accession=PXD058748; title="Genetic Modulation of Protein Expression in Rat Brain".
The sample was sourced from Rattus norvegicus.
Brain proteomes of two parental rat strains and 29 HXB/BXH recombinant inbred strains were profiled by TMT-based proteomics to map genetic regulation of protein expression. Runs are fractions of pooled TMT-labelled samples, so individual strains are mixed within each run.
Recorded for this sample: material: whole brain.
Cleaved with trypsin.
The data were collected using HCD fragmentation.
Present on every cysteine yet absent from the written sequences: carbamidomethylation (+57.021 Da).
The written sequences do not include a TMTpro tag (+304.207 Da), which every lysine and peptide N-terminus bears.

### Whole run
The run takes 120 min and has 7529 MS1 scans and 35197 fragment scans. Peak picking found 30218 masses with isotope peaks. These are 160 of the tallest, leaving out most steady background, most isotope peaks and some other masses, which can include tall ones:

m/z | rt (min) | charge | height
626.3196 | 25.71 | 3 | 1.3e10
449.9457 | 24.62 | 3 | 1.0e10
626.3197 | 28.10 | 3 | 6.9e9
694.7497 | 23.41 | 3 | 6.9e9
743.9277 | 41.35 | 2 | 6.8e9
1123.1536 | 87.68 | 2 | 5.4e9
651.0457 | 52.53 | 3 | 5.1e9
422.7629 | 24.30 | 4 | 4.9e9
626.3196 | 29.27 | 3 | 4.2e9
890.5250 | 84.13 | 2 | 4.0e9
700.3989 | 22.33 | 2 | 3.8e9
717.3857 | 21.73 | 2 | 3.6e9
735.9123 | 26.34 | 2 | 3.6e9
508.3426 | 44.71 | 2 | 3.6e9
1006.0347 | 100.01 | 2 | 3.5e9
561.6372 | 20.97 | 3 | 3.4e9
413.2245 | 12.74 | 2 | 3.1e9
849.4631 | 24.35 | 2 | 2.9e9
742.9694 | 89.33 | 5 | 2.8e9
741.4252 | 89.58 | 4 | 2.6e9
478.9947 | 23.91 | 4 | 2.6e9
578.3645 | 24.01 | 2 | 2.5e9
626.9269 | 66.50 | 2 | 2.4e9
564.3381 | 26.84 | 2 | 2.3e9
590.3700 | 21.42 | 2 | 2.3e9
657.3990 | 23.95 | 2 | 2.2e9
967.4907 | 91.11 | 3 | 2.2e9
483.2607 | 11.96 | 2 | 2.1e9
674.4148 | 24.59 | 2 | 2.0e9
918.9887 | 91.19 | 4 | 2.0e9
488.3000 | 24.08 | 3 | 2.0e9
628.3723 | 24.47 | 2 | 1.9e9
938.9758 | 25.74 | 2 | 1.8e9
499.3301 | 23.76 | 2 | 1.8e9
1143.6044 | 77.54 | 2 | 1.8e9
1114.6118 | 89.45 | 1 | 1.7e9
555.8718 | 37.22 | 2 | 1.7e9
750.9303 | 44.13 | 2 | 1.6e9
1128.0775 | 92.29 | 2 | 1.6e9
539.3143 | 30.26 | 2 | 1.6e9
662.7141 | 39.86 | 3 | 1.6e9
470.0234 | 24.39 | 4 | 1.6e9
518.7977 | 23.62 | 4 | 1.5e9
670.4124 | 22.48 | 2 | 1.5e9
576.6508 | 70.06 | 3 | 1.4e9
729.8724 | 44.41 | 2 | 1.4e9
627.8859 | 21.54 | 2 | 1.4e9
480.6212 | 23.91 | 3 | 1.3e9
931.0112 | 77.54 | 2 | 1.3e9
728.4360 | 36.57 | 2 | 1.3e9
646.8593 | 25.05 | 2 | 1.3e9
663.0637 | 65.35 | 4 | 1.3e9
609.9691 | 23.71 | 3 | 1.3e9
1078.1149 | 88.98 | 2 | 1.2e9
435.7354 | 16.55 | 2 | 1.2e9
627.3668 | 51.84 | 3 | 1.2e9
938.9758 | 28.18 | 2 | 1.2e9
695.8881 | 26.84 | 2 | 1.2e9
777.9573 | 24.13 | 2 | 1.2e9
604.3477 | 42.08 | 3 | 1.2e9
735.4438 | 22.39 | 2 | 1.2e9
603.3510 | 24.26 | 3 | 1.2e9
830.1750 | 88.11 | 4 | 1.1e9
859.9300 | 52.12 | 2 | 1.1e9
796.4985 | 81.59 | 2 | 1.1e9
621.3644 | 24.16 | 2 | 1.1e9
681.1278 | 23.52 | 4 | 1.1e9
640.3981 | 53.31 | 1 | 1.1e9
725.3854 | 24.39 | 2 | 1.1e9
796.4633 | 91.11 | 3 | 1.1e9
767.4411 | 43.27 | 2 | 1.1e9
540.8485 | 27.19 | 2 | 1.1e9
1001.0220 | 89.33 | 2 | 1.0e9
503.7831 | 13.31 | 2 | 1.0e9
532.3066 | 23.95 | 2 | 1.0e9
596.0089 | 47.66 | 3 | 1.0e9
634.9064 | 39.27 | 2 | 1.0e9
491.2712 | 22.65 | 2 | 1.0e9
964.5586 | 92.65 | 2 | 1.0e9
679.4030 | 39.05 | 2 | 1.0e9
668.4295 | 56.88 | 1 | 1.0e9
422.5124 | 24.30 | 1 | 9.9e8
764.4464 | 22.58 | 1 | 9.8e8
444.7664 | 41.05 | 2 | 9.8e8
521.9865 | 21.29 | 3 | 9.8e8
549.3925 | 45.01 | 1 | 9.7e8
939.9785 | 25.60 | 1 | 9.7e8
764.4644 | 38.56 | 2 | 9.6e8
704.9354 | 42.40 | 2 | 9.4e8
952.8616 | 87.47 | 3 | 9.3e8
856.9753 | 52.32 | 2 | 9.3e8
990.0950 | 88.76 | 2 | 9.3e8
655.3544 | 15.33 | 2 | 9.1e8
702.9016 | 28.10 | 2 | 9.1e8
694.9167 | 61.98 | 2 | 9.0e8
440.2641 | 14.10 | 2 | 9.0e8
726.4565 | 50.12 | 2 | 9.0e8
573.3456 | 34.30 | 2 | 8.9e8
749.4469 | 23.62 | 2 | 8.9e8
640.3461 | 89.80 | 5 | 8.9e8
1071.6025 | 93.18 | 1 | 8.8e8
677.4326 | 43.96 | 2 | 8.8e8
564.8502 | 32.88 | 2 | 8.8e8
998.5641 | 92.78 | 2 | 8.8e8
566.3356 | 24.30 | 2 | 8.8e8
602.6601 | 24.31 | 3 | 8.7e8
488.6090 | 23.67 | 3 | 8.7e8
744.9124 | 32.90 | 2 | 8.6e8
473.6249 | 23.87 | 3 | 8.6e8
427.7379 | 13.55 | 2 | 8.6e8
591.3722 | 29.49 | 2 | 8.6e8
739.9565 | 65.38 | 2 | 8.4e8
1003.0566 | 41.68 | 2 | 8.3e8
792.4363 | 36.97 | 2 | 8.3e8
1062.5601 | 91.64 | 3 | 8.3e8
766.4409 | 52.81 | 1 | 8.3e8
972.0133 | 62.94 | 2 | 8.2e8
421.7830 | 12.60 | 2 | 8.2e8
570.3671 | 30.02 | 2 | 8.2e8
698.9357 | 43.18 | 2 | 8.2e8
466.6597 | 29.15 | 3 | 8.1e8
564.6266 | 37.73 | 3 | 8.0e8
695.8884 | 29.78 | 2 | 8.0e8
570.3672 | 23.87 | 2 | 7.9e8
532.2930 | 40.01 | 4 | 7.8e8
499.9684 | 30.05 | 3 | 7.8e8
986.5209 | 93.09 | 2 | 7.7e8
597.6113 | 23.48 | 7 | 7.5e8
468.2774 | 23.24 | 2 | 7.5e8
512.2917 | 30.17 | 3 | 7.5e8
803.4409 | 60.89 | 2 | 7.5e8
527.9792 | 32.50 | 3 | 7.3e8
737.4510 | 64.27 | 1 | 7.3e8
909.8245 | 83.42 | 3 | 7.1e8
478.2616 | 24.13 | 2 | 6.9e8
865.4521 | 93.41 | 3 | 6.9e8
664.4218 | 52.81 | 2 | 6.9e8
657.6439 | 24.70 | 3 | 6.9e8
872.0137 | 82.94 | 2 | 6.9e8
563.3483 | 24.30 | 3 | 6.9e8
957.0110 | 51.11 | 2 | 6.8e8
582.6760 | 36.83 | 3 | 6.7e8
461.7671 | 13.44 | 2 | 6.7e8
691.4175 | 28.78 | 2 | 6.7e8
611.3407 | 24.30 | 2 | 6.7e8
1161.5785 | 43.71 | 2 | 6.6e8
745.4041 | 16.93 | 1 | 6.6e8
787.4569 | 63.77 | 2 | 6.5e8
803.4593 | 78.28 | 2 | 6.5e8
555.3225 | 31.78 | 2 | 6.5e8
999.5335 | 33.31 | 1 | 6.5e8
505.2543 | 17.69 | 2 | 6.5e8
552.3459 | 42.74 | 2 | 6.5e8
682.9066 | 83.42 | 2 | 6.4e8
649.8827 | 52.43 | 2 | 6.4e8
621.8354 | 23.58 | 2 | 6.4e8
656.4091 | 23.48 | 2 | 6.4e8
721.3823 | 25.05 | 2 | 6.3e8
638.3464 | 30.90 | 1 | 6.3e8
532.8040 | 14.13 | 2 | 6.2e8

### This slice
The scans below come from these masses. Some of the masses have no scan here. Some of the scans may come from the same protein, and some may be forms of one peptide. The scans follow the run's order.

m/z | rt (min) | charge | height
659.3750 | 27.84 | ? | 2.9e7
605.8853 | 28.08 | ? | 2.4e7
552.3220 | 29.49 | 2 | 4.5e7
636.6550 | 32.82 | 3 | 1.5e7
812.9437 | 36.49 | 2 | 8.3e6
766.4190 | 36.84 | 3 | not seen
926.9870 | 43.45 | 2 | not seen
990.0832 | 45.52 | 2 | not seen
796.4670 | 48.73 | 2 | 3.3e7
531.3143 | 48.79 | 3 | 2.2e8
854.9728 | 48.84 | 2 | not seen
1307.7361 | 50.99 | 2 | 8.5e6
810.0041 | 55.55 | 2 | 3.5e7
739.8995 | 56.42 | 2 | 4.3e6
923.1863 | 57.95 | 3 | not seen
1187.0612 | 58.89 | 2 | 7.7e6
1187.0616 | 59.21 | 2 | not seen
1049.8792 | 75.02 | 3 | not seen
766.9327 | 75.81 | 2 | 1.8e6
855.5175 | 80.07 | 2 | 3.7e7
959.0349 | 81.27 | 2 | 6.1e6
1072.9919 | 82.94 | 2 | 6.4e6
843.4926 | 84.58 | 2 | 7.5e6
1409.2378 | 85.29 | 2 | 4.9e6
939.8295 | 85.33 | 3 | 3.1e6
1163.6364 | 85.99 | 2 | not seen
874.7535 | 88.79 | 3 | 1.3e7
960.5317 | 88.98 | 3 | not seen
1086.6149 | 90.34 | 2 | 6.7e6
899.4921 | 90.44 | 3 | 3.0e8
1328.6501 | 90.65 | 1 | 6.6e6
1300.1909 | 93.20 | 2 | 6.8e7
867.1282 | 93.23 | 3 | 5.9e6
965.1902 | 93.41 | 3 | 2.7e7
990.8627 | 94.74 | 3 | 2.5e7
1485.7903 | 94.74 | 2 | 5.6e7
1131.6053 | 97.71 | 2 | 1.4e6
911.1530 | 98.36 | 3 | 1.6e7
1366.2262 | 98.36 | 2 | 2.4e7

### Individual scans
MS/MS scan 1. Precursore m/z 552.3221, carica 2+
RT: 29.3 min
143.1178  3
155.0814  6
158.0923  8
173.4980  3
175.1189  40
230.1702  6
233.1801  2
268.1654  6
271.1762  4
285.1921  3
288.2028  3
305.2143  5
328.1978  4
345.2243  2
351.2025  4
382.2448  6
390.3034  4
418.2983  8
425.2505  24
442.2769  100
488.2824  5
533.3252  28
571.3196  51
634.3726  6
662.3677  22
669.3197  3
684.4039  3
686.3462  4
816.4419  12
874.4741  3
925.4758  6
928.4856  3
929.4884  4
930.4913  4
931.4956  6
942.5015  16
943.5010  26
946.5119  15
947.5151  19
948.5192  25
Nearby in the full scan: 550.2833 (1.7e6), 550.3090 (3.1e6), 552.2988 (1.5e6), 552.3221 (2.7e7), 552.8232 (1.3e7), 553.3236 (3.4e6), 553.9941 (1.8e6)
Possible peptides: {"IDEPGLR": "90%"}
Source protein: Xaa-Pro dipeptidase (Pepd, Q5I0D7)
Fragment assignments:
175.1189	y1 +R
288.2028	y2 +L
345.2243	y3 +G
442.2769	y4 +P
571.3196	y5 +E
686.3462	y6 +D
418.2983	b1 +I
533.3252	b2 +D
662.3677	b3 +E
816.4419	b5 +PG
158.0923	y1-NH3
271.1762	y2-NH3
328.1978	y3-NH3
425.2505	y4-NH3
669.3197	y6-NH3
390.3034	a1
634.3726	a3
155.0814	internal PG
268.1654	internal PGL
305.2143	intact tag

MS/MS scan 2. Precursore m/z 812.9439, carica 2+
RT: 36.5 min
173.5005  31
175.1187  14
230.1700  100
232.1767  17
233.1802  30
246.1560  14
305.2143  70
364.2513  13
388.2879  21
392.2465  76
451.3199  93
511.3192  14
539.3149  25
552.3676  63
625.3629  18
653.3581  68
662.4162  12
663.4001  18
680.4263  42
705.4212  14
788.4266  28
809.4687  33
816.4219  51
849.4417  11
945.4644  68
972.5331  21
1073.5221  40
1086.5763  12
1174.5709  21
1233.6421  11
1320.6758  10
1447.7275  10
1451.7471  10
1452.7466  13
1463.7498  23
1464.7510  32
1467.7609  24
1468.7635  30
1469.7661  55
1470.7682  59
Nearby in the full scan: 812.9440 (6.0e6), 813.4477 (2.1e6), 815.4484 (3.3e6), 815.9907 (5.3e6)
Possible peptides: {"SFNYEQTK": "99%"}
Source protein: Protocadherin 17 (Predicted) (Pcdh17, A6HU20)
Fragment assignments:
451.3199	y1 +K
552.3676	y2 +T
680.4263	y3 +Q
809.4687	y4 +E
972.5331	y5 +Y
1086.5763	y6 +N
1233.6421	y7 +F
392.2465	b1 +S
539.3149	b2 +F
653.3581	b3 +N
816.4219	b4 +Y
945.4644	b5 +E
1073.5221	b6 +Q
1174.5709	b7 +T
662.4162	y3-H2O
663.4001	y3-NH3
364.2513	a1
511.3192	a2
625.3629	a3
788.4266	a4
305.2143	intact tag

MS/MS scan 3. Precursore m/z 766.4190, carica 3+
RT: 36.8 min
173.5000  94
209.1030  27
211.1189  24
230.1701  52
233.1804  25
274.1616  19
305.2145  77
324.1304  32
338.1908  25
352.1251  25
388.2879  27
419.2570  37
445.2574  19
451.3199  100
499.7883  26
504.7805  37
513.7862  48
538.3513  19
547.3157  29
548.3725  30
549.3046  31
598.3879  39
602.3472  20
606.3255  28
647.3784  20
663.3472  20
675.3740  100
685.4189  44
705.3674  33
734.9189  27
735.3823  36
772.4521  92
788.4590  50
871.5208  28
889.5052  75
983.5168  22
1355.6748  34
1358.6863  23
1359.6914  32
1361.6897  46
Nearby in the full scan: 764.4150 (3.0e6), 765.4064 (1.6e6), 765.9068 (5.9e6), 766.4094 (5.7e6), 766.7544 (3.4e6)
Possible peptides: {"NQQITHANNTVSSFK": "99%"}
Source protein: Heat shock protein 105 kDa (Hsph1, Q66HA8)
Fragment assignments:
451.3199	y1 +K
598.3879	y2 +F
685.4189	y3 +S
772.4521	y4 +S
871.5208	y5 +V
419.2570	b1 +N
547.3157	b2 +Q
675.3740	b3 +Q
788.4590	b4 +I
889.5052	b5 +T
513.7862	b6 2+ +H
549.3046	b7 2+ +A
606.3255	b8 2+ +N
663.3472	b9 2+ +N
504.7805	b6-H2O 2+
647.3784	a3
209.1030	internal HA
305.2145	intact tag

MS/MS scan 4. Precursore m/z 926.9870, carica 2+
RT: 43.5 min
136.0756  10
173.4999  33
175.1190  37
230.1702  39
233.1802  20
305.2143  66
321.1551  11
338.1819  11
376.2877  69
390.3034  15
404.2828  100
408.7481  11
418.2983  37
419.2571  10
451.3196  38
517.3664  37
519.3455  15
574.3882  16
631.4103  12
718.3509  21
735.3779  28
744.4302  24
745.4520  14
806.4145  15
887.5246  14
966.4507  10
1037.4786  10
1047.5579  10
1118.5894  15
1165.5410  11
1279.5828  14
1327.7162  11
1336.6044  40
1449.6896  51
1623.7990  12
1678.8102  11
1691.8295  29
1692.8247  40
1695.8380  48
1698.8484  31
Possible peptides: {"VLGGGGAACAPVSNYR": "99%"}
Source protein: Phosphorylated adapter RNA export protein (Phax, Q63068)
Fragment assignments:
175.1190	y1 +R
338.1819	y2 +Y
735.3779	y6
806.4145	y7 +A
966.4507	y8 +C
1037.4786	y9 +A
1165.5410	y11 +GA
1279.5828	y13 +GG
1336.6044	y14 +G
1449.6896	y15 +L
404.2828	b1 +V
517.3664	b2 +L
574.3882	b3 +G
631.4103	b4 +G
745.4520	b6 +GG
887.5246	b8 +AA
1047.5579	b9 +C
1118.5894	b10 +A
321.1551	y2-NH3
718.3509	y6-NH3
376.2877	a1
136.0756	imm. Y
305.2143	intact tag

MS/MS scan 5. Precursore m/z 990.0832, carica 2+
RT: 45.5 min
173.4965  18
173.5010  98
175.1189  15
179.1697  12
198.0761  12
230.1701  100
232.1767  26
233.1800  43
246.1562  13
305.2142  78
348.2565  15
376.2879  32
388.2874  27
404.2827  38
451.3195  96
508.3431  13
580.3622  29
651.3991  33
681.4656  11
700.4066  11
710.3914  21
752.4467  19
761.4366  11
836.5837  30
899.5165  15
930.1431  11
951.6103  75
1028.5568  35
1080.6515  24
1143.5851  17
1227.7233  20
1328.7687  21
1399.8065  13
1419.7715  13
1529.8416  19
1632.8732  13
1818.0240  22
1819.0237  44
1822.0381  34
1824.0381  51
Possible peptides: {"VKDEFTAEK": "99%"}
Source protein: Microtubule-associated protein 2 (Map2, P15146)
Fragment assignments:
451.3195	y1 +K
580.3622	y2 +E
651.3991	y3 +A
752.4467	y4 +T
899.5165	y5 +F
1028.5568	y6 +E
1143.5851	y7 +D
404.2827	b1 +V
836.5837	b2 +K
951.6103	b3 +D
1080.6515	b4 +E
1227.7233	b5 +F
1328.7687	b6 +T
1399.8065	b7 +A
700.4066	b7 2+
376.2879	a1
305.2142	intact tag

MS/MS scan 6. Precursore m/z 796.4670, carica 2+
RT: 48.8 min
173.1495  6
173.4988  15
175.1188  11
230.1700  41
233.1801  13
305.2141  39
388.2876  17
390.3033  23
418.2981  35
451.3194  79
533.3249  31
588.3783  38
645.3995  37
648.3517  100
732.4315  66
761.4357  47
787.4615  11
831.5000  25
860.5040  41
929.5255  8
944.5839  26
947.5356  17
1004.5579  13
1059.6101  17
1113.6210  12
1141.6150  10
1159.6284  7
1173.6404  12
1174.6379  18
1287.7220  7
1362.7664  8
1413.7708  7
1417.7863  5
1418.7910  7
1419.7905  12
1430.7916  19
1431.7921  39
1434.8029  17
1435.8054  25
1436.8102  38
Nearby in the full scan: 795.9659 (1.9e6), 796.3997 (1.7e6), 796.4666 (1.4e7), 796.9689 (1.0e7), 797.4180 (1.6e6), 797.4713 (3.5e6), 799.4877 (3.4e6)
Possible peptides: {"IDDIVSGHK": "99%"}
Source protein: T-complex protein 1 subunit gamma (Cct3, Q6P502)
Fragment assignments:
451.3194	y1 +K
588.3783	y2 +H
645.3995	y3 +G
732.4315	y4 +S
831.5000	y5 +V
944.5839	y6 +I
1059.6101	y7 +D
1174.6379	y8 +D
418.2981	b1 +I
533.3249	b2 +D
648.3517	b3 +D
761.4357	b4 +I
860.5040	b5 +V
947.5356	b6 +S
1004.5579	b7 +G
1141.6150	b8 +H
929.5255	b6-H2O
390.3033	a1
1113.6210	a8
787.4615	p-H2O 2+
305.2141	intact tag

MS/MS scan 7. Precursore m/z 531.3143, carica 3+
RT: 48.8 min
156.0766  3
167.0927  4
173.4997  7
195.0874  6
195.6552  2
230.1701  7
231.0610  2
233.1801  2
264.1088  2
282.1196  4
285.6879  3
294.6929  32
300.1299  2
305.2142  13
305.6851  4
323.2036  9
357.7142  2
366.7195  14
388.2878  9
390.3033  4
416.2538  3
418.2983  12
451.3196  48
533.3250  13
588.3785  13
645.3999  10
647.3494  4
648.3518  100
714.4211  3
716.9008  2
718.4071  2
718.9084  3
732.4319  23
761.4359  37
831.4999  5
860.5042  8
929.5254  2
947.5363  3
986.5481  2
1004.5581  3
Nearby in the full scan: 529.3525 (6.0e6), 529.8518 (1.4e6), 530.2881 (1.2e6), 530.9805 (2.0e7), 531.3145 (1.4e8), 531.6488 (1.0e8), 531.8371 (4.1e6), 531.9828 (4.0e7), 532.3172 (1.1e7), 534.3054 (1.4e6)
The same neutral mass as scan 6, in a different charge state and at about the same time. Recurring here: scan 6's b5, b6, b7, y1, y2, y3, y4 and y5.
Possible peptides: {"IDDIVSGHK": "99%"}
Source protein: T-complex protein 1 subunit gamma (Cct3, Q6P502)
Fragment assignments:
451.3196	y1 +K
588.3785	y2 +H
294.6929	y2 2+
645.3999	y3 +G
323.2036	y3 2+
732.4319	y4 +S
366.7195	y4 2+
831.4999	y5 +V
416.2538	y5 2+
418.2983	b1 +I
533.3250	b2 +D
648.3518	b3 +D
761.4359	b4 +I
860.5042	b5 +V
947.5363	b6 +S
1004.5581	b7 +G
714.4211	y4-H2O
357.7142	y4-H2O 2+
929.5254	b6-H2O
986.5481	b7-H2O
390.3033	a1
167.0927	internal GH-CO
195.0874	internal GH
231.0610	internal DD
264.1088	internal SGH-H2O
282.1196	internal SGH
305.2142	intact tag

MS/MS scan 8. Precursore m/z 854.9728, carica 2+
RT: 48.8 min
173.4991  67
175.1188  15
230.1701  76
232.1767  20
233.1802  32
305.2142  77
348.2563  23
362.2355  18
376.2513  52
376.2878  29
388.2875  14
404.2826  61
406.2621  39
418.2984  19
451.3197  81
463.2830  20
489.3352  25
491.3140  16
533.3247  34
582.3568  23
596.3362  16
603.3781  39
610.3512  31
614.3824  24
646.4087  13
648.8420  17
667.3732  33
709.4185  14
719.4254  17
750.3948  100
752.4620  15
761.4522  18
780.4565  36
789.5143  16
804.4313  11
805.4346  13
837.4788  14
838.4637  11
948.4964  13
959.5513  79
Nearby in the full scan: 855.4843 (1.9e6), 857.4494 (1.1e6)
Possible peptides: {"VSSGDPTFYK": "99%"}
Source protein: RCG53787 (Pdcd2l, A6JA87)
Fragment assignments:
451.3197	y1 +K
614.3824	y2 +Y
761.4522	y3 +F
959.5513	y5 +PT
404.2826	b1 +V
491.3140	b2 +S
750.3948	b5 +SGD
948.4964	b7 +PT
376.2878	a1
305.2142	intact tag

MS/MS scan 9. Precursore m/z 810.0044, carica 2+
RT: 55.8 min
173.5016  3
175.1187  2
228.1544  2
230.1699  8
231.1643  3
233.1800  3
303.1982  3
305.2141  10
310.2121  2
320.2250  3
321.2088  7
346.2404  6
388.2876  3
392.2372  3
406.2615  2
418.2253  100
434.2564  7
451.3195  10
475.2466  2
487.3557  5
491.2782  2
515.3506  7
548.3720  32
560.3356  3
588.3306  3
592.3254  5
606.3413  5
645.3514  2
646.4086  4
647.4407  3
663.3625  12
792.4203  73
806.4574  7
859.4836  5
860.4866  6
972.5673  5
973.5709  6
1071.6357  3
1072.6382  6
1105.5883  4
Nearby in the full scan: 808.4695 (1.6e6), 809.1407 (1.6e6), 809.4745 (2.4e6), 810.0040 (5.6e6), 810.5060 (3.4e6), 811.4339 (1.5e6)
Possible peptides: {"EGTAPVLVPK": "99%"}
Source protein: Voltage-dependent N-type calcium channel subunit alpha-1B (Cacna1b, Q02294)
Fragment assignments:
451.3195	y1 +K
548.3720	y2 +P
647.4407	y3 +V
434.2564	b1 +E
491.2782	b2 +G
592.3254	b3 +T
663.3625	b4 +A
859.4836	b6 +PV
972.5673	b7 +L
1071.6357	b8 +V
645.3514	b4-H2O
406.2615	a1
310.2121	internal PVL
305.2141	intact tag
973.5709	b7 M+1

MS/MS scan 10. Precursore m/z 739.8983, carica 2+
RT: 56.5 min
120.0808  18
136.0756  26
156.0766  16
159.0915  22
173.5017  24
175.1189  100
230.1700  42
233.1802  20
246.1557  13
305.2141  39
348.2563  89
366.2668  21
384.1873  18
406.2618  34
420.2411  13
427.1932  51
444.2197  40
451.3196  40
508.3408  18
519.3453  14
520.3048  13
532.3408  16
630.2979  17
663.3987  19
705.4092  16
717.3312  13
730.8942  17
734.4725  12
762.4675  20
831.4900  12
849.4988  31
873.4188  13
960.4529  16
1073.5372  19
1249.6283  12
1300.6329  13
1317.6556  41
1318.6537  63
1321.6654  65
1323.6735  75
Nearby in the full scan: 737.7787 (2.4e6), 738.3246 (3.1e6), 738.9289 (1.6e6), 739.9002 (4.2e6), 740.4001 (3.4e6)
Possible peptides: {"TLSGVSWPGDR": "99%"}
Source protein: Delphilin (Grid2ip, A0A8I6A1R4)
Fragment assignments:
175.1189	y1 +R
444.2197	y4 +PGD
630.2979	y5 +W
717.3312	y6 +S
873.4188	y8 +GV
960.4529	y9 +S
1073.5372	y10 +L
406.2618	b1 +T
519.3453	b2 +L
663.3987	b4 +SG
762.4675	b5 +V
849.4988	b6 +S
427.1932	y4-NH3
831.4900	b6-H2O
734.4725	a5
730.8942	p-H2O 2+
159.0915	imm. W
305.2141	intact tag

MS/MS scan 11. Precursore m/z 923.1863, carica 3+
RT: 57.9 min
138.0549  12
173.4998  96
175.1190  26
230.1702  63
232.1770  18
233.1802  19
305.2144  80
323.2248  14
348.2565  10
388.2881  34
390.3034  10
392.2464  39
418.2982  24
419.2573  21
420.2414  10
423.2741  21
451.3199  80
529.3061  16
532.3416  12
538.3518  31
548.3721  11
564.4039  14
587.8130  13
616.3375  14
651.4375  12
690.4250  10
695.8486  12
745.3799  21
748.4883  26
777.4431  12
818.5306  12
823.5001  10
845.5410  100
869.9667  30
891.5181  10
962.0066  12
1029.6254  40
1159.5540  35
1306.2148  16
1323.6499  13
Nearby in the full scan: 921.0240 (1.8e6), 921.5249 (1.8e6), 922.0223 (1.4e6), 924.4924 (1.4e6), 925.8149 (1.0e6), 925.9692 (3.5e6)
Possible peptides: {"SHSEEGLDFKPSPPLSK": "99%"}
Source protein: Calmin (Clmn, A0A8I5ZQ75)
Fragment assignments:
451.3199	y1 +K
538.3518	y2 +S
651.4375	y3 +L
748.4883	y4 +P
845.5410	y5 +P
423.2741	y5 2+
1029.6254	y7 +PS
392.2464	b1 +S
529.3061	b2 +H
616.3375	b3 +S
745.3799	b4 +E
1159.5540	b8
869.9667	b10 2+ +FK
962.0066	b12 2+ +PS
305.2144	intact tag

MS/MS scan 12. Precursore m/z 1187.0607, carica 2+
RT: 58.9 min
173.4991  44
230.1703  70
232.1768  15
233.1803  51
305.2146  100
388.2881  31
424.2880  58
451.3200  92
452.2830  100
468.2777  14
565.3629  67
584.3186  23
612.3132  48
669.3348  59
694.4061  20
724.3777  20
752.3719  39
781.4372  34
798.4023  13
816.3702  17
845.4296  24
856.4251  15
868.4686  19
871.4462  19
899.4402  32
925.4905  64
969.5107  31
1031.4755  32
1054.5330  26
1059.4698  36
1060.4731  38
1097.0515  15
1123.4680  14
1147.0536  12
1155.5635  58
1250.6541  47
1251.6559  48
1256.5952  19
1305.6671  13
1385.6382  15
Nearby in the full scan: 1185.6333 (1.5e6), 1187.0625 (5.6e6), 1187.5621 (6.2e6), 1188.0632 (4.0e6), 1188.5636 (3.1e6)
Possible peptides: {"FCGM[Oxidation]FCPVEGSSENK": "99%"}
Source protein: Dihydropyrimidinase-related protein 2 (Dpysl2, A0A8I6ANE0)
Fragment assignments:
451.3200	y1 +K
565.3629	y2 +N
694.4061	y3 +E
781.4372	y4 +S
868.4686	y5 +S
925.4905	y6 +G
1054.5330	y7 +E
1250.6541	y9 +PV
452.2830	b1 +F
612.3132	b2 +C
669.3348	b3 +G
816.3702	b4 +M[Oxidation]
1123.4680	b6 +FC
752.3719	b4-CH4SO
899.4402	b5-CH4SO
1059.4698	b6-CH4SO
424.2880	a1
584.3186	a2
305.2146	intact tag
1060.4731	b6-CH4SO M+1
1251.6559	y9 M+1

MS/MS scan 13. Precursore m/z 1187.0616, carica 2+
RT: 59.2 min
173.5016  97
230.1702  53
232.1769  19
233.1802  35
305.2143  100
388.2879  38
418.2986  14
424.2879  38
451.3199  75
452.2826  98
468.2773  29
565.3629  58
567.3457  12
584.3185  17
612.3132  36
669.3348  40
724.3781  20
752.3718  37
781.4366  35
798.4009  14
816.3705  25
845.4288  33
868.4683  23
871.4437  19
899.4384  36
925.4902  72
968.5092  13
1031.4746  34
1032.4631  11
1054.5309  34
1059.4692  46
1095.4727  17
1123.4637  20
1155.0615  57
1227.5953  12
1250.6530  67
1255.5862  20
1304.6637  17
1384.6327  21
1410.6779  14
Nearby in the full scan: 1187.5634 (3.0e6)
The same precursor as scan 12 and at about the same time. The peaks in common include scan 12's b6, y1, y2, y4, y5, y6, y7 and y9.
Possible peptides: {"FCGM[Oxidation]FCPVEGSSENK": "99%"}
Source protein: Dihydropyrimidinase-related protein 2 (Dpysl2, A0A8I6ANE0)
Fragment assignments:
451.3199	y1 +K
565.3629	y2 +N
781.4366	y4 +SE
868.4683	y5 +S
925.4902	y6 +G
1054.5309	y7 +E
1250.6530	y9 +PV
1410.6779	y10 +C
452.2826	b1 +F
612.3132	b2 +C
669.3348	b3 +G
816.3705	b4 +M[Oxidation]
1123.4637	b6 +FC
752.3718	b4-CH4SO
899.4384	b5-CH4SO
1059.4692	b6-CH4SO
1255.5862	b8-CH4SO
1384.6327	b9-CH4SO
424.2879	a1
584.3185	a2
1095.4727	a6
1155.0615	p-CH4SO 2+
305.2143	intact tag

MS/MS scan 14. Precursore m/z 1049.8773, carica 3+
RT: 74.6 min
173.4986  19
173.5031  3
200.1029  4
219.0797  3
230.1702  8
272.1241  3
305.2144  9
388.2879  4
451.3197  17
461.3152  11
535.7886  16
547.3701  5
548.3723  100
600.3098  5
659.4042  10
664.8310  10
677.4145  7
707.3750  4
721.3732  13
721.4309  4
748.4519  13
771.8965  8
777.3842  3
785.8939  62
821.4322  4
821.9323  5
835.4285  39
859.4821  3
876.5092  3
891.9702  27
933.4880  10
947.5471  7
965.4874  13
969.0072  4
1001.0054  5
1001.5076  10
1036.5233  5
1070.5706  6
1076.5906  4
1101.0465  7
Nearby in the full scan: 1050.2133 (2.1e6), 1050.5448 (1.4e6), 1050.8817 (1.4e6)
Possible peptides: {"RPYPHDEELEVLM[Oxidation]AAEAQAEPK": "99%"}
Source protein: Microtubule-associated protein 2 (Map2, P15146)
Fragment assignments:
451.3197	y1 +K
548.3723	y2 +P
677.4145	y3 +E
748.4519	y4 +A
876.5092	y5 +Q
947.5471	y6 +A
1076.5906	y7 +E
461.3152	b1 +R
721.4309	b3 +PY
1070.5706	b6 +PHD
535.7886	b6 2+
600.3098	b7 2+ +E
664.8310	b8 2+ +E
721.3732	b9 2+ +L
785.8939	b10 2+ +E
835.4285	b11 2+ +V
891.9702	b12 2+ +L
965.4874	b13 2+ +M[Oxidation]
1001.0054	b14 2+ +A
1036.5233	b15 2+ +A
1101.0465	b16 2+ +E
659.4042	y3-H2O
859.4821	y5-NH3
777.3842	b10-NH3 2+
200.1029	internal AQ
219.0797	internal M[Oxidation]A
272.1241	internal AAE
305.2144	intact tag
1001.5076	b14 2+ M+1

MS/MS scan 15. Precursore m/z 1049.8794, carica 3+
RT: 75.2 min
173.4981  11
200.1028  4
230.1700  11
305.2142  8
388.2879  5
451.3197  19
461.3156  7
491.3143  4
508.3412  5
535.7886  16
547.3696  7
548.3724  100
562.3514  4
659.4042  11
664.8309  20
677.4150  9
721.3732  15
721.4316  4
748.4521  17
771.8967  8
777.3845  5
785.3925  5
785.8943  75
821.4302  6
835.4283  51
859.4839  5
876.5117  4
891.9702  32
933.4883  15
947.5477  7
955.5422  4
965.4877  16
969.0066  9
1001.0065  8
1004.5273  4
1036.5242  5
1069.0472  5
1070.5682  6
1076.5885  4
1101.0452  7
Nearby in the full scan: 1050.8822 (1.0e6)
The same precursor as scan 14. The peaks in common include scan 14's b16 2+, y1, y2, y3, y4, y5, y6 and y7.
Possible peptides: {"RPYPHDEELEVLM[Oxidation]AAEAQAEPK": "99%"}
Source protein: Microtubule-associated protein 2 (Map2, P15146)
Fragment assignments:
451.3197	y1 +K
548.3724	y2 +P
677.4150	y3 +E
748.4521	y4 +A
876.5117	y5 +Q
947.5477	y6 +A
1076.5885	y7 +E
461.3156	b1 +R
721.4316	b3 +PY
955.5422	b5 +PH
1070.5682	b6 +D
535.7886	b6 2+
664.8309	b8 2+ +EE
721.3732	b9 2+ +L
785.8943	b10 2+ +E
835.4283	b11 2+ +V
891.9702	b12 2+ +L
965.4877	b13 2+ +M[Oxidation]
1001.0065	b14 2+ +A
1036.5242	b15 2+ +A
1101.0452	b16 2+ +E
659.4042	y3-H2O
859.4839	y5-NH3
777.3845	b10-NH3 2+
200.1028	internal AQ
305.2142	intact tag

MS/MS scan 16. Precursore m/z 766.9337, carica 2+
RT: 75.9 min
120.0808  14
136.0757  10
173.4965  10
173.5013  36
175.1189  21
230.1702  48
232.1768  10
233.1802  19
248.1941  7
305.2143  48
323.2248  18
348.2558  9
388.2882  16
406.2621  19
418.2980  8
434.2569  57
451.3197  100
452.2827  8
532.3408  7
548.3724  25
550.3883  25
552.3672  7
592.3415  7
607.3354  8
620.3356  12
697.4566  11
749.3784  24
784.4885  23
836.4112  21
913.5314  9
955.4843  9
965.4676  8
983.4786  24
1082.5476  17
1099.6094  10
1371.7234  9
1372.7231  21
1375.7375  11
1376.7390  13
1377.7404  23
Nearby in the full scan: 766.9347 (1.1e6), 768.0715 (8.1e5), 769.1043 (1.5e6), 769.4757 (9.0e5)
Possible peptides: {"EWESFVK": "99%"}
Source protein: Ubiquitin carboxyl-terminal hydrolase (Usp33, F1LPJ7)
Fragment assignments:
451.3197	y1 +K
550.3883	y2 +V
697.4566	y3 +F
784.4885	y4 +S
913.5314	y5 +E
1099.6094	y6 +W
434.2569	b1 +E
620.3356	b2 +W
749.3784	b3 +E
836.4112	b4 +S
983.4786	b5 +F
1082.5476	b6 +V
965.4676	b5-H2O
406.2621	a1
592.3415	a2
955.4843	a5
120.0808	imm. F
305.2143	intact tag

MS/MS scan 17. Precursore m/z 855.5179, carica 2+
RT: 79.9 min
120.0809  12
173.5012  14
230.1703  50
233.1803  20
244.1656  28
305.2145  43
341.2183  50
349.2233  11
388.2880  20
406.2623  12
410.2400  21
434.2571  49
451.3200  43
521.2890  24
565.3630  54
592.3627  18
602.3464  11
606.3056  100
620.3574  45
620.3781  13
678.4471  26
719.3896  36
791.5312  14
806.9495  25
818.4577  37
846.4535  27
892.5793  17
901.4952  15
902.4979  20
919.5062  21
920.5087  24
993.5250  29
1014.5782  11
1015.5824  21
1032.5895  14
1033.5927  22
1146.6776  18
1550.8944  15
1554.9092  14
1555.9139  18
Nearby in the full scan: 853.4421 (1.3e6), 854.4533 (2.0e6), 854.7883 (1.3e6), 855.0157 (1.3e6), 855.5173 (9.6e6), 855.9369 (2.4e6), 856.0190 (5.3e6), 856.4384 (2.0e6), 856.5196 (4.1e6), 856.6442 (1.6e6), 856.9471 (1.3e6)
Possible peptides: {"EGDIVTLINK": "99%"}
Source protein: SH3 domain-containing kinase-binding protein 1 (Sh3kbp1, Q925Q9)
Fragment assignments:
451.3200	y1 +K
565.3630	y2 +N
678.4471	y3 +I
791.5312	y4 +L
892.5793	y5 +T
434.2571	b1 +E
606.3056	b3 +GD
719.3896	b4 +I
818.4577	b5 +V
919.5062	b6 +T
1032.5895	b7 +L
901.4952	b6-H2O
1014.5782	b7-H2O
406.2623	a1
341.2183	internal LIN
305.2145	intact tag

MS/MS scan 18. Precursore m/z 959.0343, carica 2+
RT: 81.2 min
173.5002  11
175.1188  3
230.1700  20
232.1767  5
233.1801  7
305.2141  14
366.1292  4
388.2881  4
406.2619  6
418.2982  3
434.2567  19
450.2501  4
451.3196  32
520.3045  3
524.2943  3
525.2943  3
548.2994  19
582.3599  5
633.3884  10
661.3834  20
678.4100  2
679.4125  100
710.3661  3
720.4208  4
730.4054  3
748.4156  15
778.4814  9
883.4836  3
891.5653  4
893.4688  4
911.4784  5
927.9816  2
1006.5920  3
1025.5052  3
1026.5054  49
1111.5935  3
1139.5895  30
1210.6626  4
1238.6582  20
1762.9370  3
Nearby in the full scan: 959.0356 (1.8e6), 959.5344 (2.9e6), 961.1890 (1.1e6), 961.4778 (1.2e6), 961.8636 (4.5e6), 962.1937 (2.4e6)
Possible peptides: {"ENLSYDLVPMK": "99%"}
Source protein: Heat shock protein 105 kDa (Hsph1, Q66HA8)
Fragment assignments:
451.3196	y1 +K
582.3599	y2 +M
679.4125	y3 +P
778.4814	y4 +V
891.5653	y5 +L
1006.5920	y6 +D
434.2567	b1 +E
548.2994	b2 +N
661.3834	b3 +L
748.4156	b4 +S
911.4784	b5 +Y
1026.5054	b6 +D
1139.5895	b7 +L
1238.6582	b8 +V
730.4054	b4-H2O
893.4688	b5-H2O
406.2619	a1
520.3045	a2
633.3884	a3
720.4208	a4
883.4836	a5
1111.5935	a7
1210.6626	a8
366.1292	internal SYD
305.2141	intact tag

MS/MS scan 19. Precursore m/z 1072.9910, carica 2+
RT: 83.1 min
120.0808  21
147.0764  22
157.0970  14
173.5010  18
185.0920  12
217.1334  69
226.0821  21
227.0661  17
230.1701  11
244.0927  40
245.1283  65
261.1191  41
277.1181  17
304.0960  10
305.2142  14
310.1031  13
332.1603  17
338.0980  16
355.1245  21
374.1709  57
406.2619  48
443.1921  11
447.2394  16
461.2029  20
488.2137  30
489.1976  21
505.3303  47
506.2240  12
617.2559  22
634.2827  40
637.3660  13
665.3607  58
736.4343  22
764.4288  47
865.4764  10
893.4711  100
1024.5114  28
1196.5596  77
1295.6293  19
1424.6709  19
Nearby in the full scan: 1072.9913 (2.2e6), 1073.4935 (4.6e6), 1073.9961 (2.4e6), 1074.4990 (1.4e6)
Possible peptides: {"TVCVEMGDVESPFENQ": "99%"}
Source protein: 4-trimethylaminobutyraldehyde dehydrogenase (Aldh9a1, A0A0G2JSI1)
Fragment assignments:
147.0764	y1 +Q
261.1191	y2 +N
634.2827	y5 +PFE
406.2619	b1 +T
505.3303	b2 +V
665.3607	b3 +C
764.4288	b4 +V
893.4711	b5 +E
1024.5114	b6 +M
1196.5596	b8 +GD
1295.6293	b9 +V
1424.6709	b10 +E
244.0927	y2-NH3
617.2559	y5-NH3
637.3660	a3
736.4343	a4
865.4764	a5
157.0970	internal SP-CO
185.0920	internal SP
217.1334	internal PF-CO
245.1283	internal PF
277.1181	internal FE
304.0960	internal MGD
332.1603	internal SPF
374.1709	internal PFE
461.2029	internal ESPF
488.2137	internal VCVE
120.0808	imm. F
305.2142	intact tag

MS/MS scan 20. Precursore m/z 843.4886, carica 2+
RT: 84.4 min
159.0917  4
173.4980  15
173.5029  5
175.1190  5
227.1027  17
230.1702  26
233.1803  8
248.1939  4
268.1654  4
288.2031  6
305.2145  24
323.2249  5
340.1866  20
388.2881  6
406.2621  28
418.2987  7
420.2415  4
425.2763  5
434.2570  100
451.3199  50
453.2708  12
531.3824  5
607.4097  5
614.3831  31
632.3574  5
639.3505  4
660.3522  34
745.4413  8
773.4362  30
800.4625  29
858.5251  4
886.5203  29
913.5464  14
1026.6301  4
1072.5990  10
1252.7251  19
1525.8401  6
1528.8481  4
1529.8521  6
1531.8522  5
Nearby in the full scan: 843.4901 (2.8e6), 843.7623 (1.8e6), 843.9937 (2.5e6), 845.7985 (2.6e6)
Possible peptides: {"EPEILWYK": "99%"}
Source protein: Interleukin-1 receptor accessory protein-like 1 (Il1rapl1, P59824)
Fragment assignments:
451.3199	y1 +K
614.3831	y2 +Y
800.4625	y3 +W
913.5464	y4 +L
1026.6301	y5 +I
1252.7251	y7 +PE
434.2570	b1 +E
660.3522	b3 +PE
773.4362	b4 +I
886.5203	b5 +L
1072.5990	b6 +W
406.2621	a1
632.3574	a3
745.4413	a4
858.5251	a5
227.1027	internal PE
340.1866	internal PEI
453.2708	internal PEIL
639.3505	internal PEILW
159.0917	imm. W
305.2145	intact tag

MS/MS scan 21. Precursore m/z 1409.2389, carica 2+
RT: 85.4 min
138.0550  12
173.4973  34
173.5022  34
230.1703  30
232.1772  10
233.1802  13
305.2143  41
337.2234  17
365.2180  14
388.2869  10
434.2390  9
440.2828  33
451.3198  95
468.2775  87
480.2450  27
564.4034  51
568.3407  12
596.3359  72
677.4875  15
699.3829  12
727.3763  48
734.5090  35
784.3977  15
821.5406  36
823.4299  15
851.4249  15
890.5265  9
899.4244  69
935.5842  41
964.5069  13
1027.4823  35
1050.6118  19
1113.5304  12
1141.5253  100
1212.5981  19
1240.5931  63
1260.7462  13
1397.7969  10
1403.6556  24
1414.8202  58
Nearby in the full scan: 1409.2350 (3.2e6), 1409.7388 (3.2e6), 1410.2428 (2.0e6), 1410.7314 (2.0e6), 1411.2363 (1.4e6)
Possible peptides: {"YQMGDQNVYPGPIDNSGLLK": "99%"}
Source protein: Ubiquitin carboxyl-terminal hydrolase 15 (Usp15, Q9R085)
Fragment assignments:
451.3198	y1 +K
564.4034	y2 +L
677.4875	y3 +L
734.5090	y4 +G
821.5406	y5 +S
935.5842	y6 +N
1050.6118	y7 +D
1260.7462	y9 +PI
1414.8202	y11 +PG
468.2775	b1 +Y
596.3359	b2 +Q
727.3763	b3 +M
784.3977	b4 +G
899.4244	b5 +D
1027.4823	b6 +Q
1141.5253	b7 +N
1240.5931	b8 +V
1403.6556	b9 +Y
1397.7969	y11-NH3
440.2828	a1
568.3407	a2
699.3829	a3
1113.5304	a7
1212.5981	a8
365.2180	internal PGPI
480.2450	internal PGPID
305.2143	intact tag

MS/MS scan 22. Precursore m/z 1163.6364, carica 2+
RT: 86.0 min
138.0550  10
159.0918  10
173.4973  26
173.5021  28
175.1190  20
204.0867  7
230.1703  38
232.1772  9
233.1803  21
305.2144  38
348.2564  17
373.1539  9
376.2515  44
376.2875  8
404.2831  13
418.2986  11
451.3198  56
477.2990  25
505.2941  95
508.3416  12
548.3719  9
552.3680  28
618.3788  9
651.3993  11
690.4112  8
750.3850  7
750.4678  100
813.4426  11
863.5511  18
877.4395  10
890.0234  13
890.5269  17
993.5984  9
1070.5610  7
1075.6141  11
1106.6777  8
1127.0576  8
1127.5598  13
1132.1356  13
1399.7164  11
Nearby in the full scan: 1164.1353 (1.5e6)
Possible peptides: {"AEPM[Oxidation]QWASLELPTTK": "99%"}
Source protein: Cysteine and histidine-rich domain-containing protein 1 (Chordc1, D4A4T9)
Fragment assignments:
451.3198	y1 +K
552.3680	y2 +T
750.4678	y4 +PT
863.5511	y5 +L
376.2515	b1 +A
505.2941	b2 +E
877.4395	b5 +PM[Oxidation]Q
813.4426	b5-CH4SO
1070.5610	b7-CH4SO
1399.7164	b10-CH4SO
348.2564	a1
477.2990	a2
373.1539	internal PM[Oxidation]Q
159.0918	imm. W
305.2144	intact tag

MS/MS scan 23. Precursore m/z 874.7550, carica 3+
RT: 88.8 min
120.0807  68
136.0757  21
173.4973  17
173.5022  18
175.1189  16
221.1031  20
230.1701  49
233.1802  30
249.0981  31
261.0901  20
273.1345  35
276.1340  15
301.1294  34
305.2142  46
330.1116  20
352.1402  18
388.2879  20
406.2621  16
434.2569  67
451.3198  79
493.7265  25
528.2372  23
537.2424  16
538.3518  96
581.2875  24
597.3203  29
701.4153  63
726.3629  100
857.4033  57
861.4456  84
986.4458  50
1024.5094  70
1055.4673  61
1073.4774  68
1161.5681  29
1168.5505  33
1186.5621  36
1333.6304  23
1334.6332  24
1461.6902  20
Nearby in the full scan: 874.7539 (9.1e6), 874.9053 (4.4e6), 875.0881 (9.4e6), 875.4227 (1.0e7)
Possible peptides: {"EYEMESLFQHYCYSK": "99%"}
Source protein: Xaa-Pro dipeptidase (Pepd, Q5I0D7)
Fragment assignments:
451.3198	y1 +K
538.3518	y2 +S
701.4153	y3 +Y
861.4456	y4 +C
1024.5094	y5 +Y
1161.5681	y6 +H
581.2875	y6 2+
434.2569	b1 +E
597.3203	b2 +Y
726.3629	b3 +E
857.4033	b4 +M
986.4458	b5 +E
1073.4774	b6 +S
1186.5621	b7 +L
1333.6304	b8 +F
1461.6902	b9 +Q
1055.4673	b6-H2O
1168.5505	b7-H2O
406.2621	a1
261.0901	internal EM
273.1345	internal HY-CO
276.1340	internal FQ
301.1294	internal HY
120.0807	imm. F
136.0757	imm. Y
305.2142	intact tag
1334.6332	b8 M+1

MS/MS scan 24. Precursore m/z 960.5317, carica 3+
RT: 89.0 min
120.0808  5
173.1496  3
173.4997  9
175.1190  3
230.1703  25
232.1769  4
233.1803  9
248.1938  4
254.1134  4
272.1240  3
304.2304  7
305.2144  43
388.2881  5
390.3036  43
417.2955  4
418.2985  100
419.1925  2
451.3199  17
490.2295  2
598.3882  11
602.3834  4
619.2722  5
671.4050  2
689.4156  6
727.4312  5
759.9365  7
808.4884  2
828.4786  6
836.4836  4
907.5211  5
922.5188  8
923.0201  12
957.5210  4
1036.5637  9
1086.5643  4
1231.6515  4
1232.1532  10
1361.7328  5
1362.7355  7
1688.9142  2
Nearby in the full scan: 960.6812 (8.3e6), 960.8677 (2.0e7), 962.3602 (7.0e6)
Possible peptides: {"LPSSFAEPLDKEETEFK": "99%"}
Source protein: Microtubule-associated protein 2 (Map2, P15146)
Fragment assignments:
451.3199	y1 +K
598.3882	y2 +F
727.4312	y3 +E
828.4786	y4 +T
957.5210	y5 +E
1086.5643	y6 +E
759.9365	y7 2+ +K
922.5188	y10 2+ +PLD
1231.6515	y16 2+
418.2985	b1 +L
602.3834	b3 +PS
689.4156	b4 +S
836.4836	b5 +F
907.5211	b6 +A
1036.5637	b7 +E
1361.7328	b10 +PLD
671.4050	b4-H2O
390.3036	a1
808.4884	a5
254.1134	internal PSS-H2O
272.1240	internal PSS
419.1925	internal PSSF
490.2295	internal PSSFA
619.2722	internal PSSFAE
120.0808	imm. F
305.2144	intact tag
923.0201	y10 2+ M+1
1232.1532	y16 2+ M+1
1362.7355	b10 M+1

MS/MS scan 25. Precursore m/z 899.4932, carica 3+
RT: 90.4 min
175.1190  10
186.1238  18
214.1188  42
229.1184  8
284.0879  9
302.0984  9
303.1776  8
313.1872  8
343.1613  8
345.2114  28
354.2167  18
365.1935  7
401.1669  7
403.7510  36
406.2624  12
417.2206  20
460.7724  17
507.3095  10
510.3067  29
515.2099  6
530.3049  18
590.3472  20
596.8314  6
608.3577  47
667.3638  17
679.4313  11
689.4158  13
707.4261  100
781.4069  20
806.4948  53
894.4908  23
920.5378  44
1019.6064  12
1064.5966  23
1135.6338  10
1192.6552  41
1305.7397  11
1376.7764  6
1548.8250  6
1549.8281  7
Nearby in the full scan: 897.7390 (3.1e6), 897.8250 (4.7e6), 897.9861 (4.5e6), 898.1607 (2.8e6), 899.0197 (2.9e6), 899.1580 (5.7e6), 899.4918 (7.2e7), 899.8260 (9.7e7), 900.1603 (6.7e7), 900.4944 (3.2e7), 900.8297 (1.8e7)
Possible peptides: {"TTTVVNVEGDALGAGILNHLNQR": "99%"}
Source protein: Amino acid transporter (Slc1a4, A6JQ21)
Fragment assignments:
175.1190	y1 +R
303.1776	y2 +Q
417.2206	y3 +N
530.3049	y4 +L
667.3638	y5 +H
781.4069	y6 +N
894.4908	y7 +L
1064.5966	y9 +GI
1135.6338	y10 +A
1192.6552	y11 +G
596.8314	y11 2+
1305.7397	y12 +L
1376.7764	y13 +A
1548.8250	y15 +GD
406.2624	b1 +T
507.3095	b2 +T
608.3577	b3 +T
707.4261	b4 +V
806.4948	b5 +V
920.5378	b6 +N
1019.6064	b7 +V
590.3472	b3-H2O
689.4158	b4-H2O
679.4313	a4
186.1238	internal VN-CO
214.1188	internal VN
229.1184	internal VE
284.0879	internal EGD-H2O
302.0984	internal EGD
313.1872	internal VVN
343.1613	internal NVE
365.1935	internal LNH
401.1669	internal VEGD
1549.8281	y15 M+1

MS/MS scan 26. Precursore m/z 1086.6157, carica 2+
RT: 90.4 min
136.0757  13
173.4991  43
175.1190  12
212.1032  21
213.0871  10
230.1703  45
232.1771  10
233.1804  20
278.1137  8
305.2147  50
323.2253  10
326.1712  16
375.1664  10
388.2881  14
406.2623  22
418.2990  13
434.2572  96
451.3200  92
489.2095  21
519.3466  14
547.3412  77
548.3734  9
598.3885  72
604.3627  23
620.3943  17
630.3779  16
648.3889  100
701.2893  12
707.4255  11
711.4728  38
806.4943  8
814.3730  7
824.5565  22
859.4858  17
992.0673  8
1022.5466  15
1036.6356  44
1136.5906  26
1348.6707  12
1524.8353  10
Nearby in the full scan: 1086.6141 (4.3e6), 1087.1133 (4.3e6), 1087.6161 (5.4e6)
Possible peptides: {"ELTPNYNPDIIFK": "99%"}
Source protein: Sonic hedgehog protein (Shh, Q63673)
Fragment assignments:
451.3200	y1 +K
598.3885	y2 +F
711.4728	y3 +I
824.5565	y4 +I
1036.6356	y6 +PD
1524.8353	y10
434.2572	b1 +E
547.3412	b2 +L
648.3889	b3 +T
859.4858	b5 +PN
1022.5466	b6 +Y
1136.5906	b7 +N
1348.6707	b9 +PD
630.3779	b3-H2O
406.2623	a1
519.3466	a2
620.3943	a3
212.1032	internal PN
213.0871	internal PD
278.1137	internal NY
326.1712	internal PDI
375.1664	internal PNY
489.2095	internal PNYN
701.2893	internal PNYNPD
136.0757	imm. Y
305.2147	intact tag

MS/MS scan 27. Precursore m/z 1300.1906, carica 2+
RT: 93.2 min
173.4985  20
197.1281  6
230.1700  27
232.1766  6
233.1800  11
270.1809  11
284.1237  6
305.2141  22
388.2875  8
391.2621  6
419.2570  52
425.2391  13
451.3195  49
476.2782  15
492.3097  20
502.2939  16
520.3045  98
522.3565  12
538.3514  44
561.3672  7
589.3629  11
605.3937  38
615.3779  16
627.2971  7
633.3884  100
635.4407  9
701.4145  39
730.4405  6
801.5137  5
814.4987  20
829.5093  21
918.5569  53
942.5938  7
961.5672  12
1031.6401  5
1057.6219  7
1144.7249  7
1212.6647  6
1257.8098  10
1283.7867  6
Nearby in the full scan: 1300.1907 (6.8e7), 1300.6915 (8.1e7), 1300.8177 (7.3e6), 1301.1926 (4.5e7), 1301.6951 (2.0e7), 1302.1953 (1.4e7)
Possible peptides: {"NTLPVLDSDESYFLYSK": "99%"}
Source protein: Ig gamma-2C chain C region (P20762)
Fragment assignments:
451.3195	y1 +K
538.3514	y2 +S
701.4145	y3 +Y
814.4987	y4 +L
961.5672	y5 +F
419.2570	b1 +N
520.3045	b2 +T
633.3884	b3 +L
730.4405	b4 +P
829.5093	b5 +V
942.5938	b6 +L
1057.6219	b7 +D
502.2939	b2-H2O
615.3779	b3-H2O
391.2621	a1
492.3097	a2
605.3937	a3
801.5137	a5
197.1281	internal PV
425.2391	internal PVLD
627.2971	internal PVLDSD
305.2141	intact tag

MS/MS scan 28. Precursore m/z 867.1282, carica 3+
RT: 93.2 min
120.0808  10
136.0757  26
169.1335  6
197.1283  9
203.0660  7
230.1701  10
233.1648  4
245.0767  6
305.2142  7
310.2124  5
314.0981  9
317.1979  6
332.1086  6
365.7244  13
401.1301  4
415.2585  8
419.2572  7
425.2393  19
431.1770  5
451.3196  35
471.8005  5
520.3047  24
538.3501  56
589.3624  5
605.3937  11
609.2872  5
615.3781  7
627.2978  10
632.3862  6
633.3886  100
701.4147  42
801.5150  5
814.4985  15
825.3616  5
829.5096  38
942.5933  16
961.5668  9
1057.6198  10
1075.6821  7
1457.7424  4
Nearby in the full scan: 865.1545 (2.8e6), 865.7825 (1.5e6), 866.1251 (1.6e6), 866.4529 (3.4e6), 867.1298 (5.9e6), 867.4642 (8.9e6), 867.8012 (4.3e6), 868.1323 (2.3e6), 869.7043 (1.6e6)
Same neutral mass as scan 27, at another charge and at about the same time. Shared peaks include that scan's b5, b6, b7, y1, y2, y3, y4 and y5.
Possible peptides: {"NTLPVLDSDESYFLYSK": "99%"}
Source protein: Ig gamma-2C chain C region (P20762)
Fragment assignments:
451.3196	y1 +K
538.3501	y2 +S
701.4147	y3 +Y
814.4985	y4 +L
961.5668	y5 +F
419.2572	b1 +N
520.3047	b2 +T
633.3886	b3 +L
829.5096	b5 +PV
942.5933	b6 +L
1057.6198	b7 +D
615.3781	b3-H2O
1457.7424	b11-H2O
605.3937	a3
801.5150	a5
169.1335	internal PV-CO
197.1283	internal PV
203.0660	internal DS
245.0767	internal DE
310.2124	internal LPV
314.0981	internal SDE-H2O
332.1086	internal SDE
425.2393	internal PVLD
431.1770	internal LDSD
627.2978	internal PVLDSD
120.0808	imm. F
136.0757	imm. Y
305.2142	intact tag

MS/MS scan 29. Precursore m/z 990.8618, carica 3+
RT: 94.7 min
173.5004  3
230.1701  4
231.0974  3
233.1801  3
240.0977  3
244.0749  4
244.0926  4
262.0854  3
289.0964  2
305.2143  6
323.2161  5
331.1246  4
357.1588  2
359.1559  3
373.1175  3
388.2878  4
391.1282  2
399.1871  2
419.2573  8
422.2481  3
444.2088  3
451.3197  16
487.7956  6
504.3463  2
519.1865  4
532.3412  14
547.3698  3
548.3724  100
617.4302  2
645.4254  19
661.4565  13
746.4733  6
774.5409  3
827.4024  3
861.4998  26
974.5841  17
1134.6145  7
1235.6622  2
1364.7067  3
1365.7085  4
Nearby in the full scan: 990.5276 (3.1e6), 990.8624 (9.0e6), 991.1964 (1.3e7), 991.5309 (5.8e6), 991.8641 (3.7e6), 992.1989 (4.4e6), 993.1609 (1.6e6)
Possible peptides: {"NLITDICTEQCTLSDQLLPK": "99%"}
Source protein: Nck-associated protein 1 (Nckap1, P55161)
Fragment assignments:
451.3197	y1 +K
548.3724	y2 +P
661.4565	y3 +L
774.5409	y4 +L
419.2573	b1 +N
532.3412	b2 +L
645.4254	b3 +I
746.4733	b4 +T
861.4998	b5 +D
974.5841	b6 +I
1134.6145	b7 +C
1235.6622	b8 +T
1364.7067	b9 +E
504.3463	a2
617.4302	a3
231.0974	internal TE
244.0749	internal CT-H2O
244.0926	internal DQ
262.0854	internal CT
289.0964	internal QC
331.1246	internal SDQ
359.1559	internal TEQ
373.1175	internal CTE-H2O
391.1282	internal CTE
444.2088	internal LSDQ
519.1865	internal CTEQ
305.2143	intact tag
1365.7085	b9 M+1

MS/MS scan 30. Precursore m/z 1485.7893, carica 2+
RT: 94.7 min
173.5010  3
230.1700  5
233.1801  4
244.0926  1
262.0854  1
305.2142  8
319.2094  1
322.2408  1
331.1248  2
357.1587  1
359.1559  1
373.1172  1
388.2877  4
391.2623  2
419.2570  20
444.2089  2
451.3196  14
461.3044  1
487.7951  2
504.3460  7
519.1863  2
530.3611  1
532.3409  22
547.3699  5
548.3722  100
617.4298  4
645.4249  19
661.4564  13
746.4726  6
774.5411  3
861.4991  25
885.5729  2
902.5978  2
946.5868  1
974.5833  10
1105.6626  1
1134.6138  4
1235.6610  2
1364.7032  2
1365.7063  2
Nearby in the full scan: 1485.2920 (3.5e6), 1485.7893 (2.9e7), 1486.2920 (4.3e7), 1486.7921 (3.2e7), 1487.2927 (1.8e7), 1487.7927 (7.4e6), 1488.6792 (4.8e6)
The same neutral mass as scan 29, at another charge and at about the same time. Recurring here: that scan's b6, b7, b8, b9, y1, y2, y3 and y4.
Possible peptides: {"NLITDICTEQCTLSDQLLPK": "99%"}
Source protein: Nck-associated protein 1 (Nckap1, P55161)
Fragment assignments:
451.3196	y1 +K
548.3722	y2 +P
661.4564	y3 +L
774.5411	y4 +L
902.5978	y5 +Q
419.2570	b1 +N
532.3409	b2 +L
645.4249	b3 +I
746.4726	b4 +T
861.4991	b5 +D
974.5833	b6 +I
1134.6138	b7 +C
1235.6610	b8 +T
1364.7032	b9 +E
530.3611	y2-H2O
885.5729	y5-NH3
391.2623	a1
504.3460	a2
617.4298	a3
946.5868	a6
244.0926	internal DQ
262.0854	internal CT
331.1248	internal SDQ
359.1559	internal TEQ
444.2089	internal LSDQ
519.1863	internal CTEQ
305.2142	intact tag
1365.7063	b9 M+1

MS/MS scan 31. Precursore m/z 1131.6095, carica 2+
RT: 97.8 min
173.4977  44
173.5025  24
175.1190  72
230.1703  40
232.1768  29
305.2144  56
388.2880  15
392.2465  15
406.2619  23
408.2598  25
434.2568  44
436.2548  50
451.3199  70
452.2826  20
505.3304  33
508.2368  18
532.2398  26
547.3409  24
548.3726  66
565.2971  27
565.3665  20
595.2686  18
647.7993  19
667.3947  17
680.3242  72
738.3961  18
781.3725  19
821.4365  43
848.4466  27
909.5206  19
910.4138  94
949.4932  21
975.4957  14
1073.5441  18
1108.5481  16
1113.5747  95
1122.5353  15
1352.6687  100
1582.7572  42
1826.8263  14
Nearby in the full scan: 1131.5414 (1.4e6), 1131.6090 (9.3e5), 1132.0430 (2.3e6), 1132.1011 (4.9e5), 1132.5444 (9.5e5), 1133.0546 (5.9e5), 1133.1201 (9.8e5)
Possible peptides: {"ELWDTLYQLETDK": "99%"}
Source protein: Troponin T, fast skeletal muscle (Tnnt3, P09739)
Fragment assignments:
451.3199	y1 +K
667.3947	y3 +TD
909.5206	y5 +LE
434.2568	b1 +E
547.3409	b2 +L
848.4466	b4 +WD
949.4932	b5 +T
406.2619	a1
305.2144	intact tag
Probably mixed in: MEDTEPFSAELLSAMMR/2 at m/z 1131.54, with y1 175.1190, y4 508.2368, b2 565.2971, y5 595.2686, b3 680.3242, b4 781.3725, y7 821.4365, b5 910.4138, y10 1108.5481, y12 1352.6687, y14 1582.7572, y16 1826.8263

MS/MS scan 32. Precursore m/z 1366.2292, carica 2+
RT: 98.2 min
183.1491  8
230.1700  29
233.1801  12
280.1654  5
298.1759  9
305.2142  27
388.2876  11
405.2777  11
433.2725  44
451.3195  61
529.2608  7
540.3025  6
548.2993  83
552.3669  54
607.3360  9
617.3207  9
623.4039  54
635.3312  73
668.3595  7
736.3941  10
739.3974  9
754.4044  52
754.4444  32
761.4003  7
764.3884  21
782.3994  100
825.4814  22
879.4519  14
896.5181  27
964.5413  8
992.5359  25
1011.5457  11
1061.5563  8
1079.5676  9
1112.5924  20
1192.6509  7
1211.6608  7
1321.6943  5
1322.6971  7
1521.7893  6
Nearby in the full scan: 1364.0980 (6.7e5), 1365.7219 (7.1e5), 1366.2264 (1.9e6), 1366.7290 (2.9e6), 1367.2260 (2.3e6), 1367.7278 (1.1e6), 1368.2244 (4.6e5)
Possible peptides: {"QDSFPISLEQAVTDAAMATK": "99%"}
Source protein: Microtubule-associated protein 2 (Map2, P15146)
Fragment assignments:
451.3195	y1 +K
552.3669	y2 +T
623.4039	y3 +A
754.4444	y4 +M
825.4814	y5 +A
896.5181	y6 +A
1011.5457	y7 +D
1112.5924	y8 +T
1211.6608	y9 +V
433.2725	b1 +Q
548.2993	b2 +D
635.3312	b3 +S
782.3994	b4 +F
879.4519	b5 +P
992.5359	b6 +I
1079.5676	b7 +S
1192.6509	b8 +L
1321.6943	b9 +E
1521.7893	y12-H2O
761.4003	y12-H2O 2+
617.3207	b3-H2O
764.3884	b4-H2O
1061.5563	b7-H2O
405.2777	a1
607.3360	a3
754.4044	a4
964.5413	a6
280.1654	internal PIS-H2O
298.1759	internal PIS
540.3025	internal PISLE
668.3595	internal PISLEQ
305.2142	intact tag
1322.6971	b9 M+1

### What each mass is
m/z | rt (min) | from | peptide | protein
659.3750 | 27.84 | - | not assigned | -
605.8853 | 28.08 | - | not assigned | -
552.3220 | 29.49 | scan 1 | IDEPGLR | Pepd
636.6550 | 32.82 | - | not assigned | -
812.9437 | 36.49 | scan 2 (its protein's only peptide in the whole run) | SFNYEQTK | Pcdh17 (rests on one peptide)
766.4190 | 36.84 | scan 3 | NQQITHANNTVSSFK | Hsph1
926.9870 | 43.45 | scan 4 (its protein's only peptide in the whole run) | VLGGGGAACAPVSNYR | Phax (rests on one peptide)
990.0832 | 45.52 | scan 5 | VKDEFTAEK | Map2
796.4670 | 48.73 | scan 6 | IDDIVSGHK | Cct3
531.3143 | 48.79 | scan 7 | IDDIVSGHK | Cct3
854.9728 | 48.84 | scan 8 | VSSGDPTFYK | Pdcd2l
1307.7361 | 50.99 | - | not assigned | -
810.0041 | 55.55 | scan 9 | EGTAPVLVPK | Cacna1b
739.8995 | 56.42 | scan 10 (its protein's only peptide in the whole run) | TLSGVSWPGDR | Grid2ip (rests on one peptide)
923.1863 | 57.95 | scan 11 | SHSEEGLDFKPSPPLSK | Clmn
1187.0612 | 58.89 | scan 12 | FCGM[Oxidation]FCPVEGSSENK | Dpysl2
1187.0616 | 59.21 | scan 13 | FCGM[Oxidation]FCPVEGSSENK | Dpysl2
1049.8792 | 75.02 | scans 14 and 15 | RPYPHDEELEVLM[Oxidation]AAEAQAEPK | Map2
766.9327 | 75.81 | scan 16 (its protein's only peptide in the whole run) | EWESFVK | Usp33 (rests on one peptide)
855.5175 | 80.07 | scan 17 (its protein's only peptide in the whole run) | EGDIVTLINK | Sh3kbp1 (rests on one peptide)
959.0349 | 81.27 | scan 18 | ENLSYDLVPMK | Hsph1
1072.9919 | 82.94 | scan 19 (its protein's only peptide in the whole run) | TVCVEMGDVESPFENQ | Aldh9a1 (rests on one peptide)
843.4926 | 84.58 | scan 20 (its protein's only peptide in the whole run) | EPEILWYK | Il1rapl1 (rests on one peptide)
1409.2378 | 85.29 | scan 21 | YQMGDQNVYPGPIDNSGLLK | Usp15
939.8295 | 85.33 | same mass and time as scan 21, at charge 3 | YQMGDQNVYPGPIDNSGLLK | Usp15
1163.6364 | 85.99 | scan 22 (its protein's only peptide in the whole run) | AEPM[Oxidation]QWASLELPTTK | Chordc1 (rests on one peptide)
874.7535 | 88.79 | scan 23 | EYEMESLFQHYCYSK | Pepd
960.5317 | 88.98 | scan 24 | LPSSFAEPLDKEETEFK | Map2
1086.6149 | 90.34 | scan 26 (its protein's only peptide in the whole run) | ELTPNYNPDIIFK | Shh (rests on one peptide)
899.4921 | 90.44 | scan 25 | TTTVVNVEGDALGAGILNHLNQR | Slc1a4
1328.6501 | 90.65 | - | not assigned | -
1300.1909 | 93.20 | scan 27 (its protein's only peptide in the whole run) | NTLPVLDSDESYFLYSK | Ig gamma-2C chain C region (P20762) (rests on one peptide)
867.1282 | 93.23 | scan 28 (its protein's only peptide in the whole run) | NTLPVLDSDESYFLYSK | Ig gamma-2C chain C region (P20762) (rests on one peptide)
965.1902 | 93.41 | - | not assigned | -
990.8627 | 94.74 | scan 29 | NLITDICTEQCTLSDQLLPK | Nckap1
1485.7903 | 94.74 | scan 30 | NLITDICTEQCTLSDQLLPK | Nckap1
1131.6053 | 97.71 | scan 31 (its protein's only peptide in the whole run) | ELWDTLYQLETDK | Tnnt3 (rests on one peptide)
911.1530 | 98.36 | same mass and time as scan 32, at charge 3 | QDSFPISLEQAVTDAAMATK | Map2
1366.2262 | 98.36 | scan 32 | QDSFPISLEQAVTDAAMATK | Map2

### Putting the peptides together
- Scans 1 and 23: 2 peptides of Xaa-Pro dipeptidase (Pepd, Q5I0D7). These scans cover residues 219-233 and 389-395 of its 492 residues.
- Scans 3 and 18: 2 peptides of Heat shock protein 105 kDa (Hsph1, Q66HA8). These scans cover residues 54-68 and 85-95 of its 858 residues.
- Scans 5, 14, 15, 24 and 32: 4 peptides of Microtubule-associated protein 2 (Map2, P15146). These scans cover residues 167-183, 496-515, 928-936 and 1329-1350 of its 1861 residues.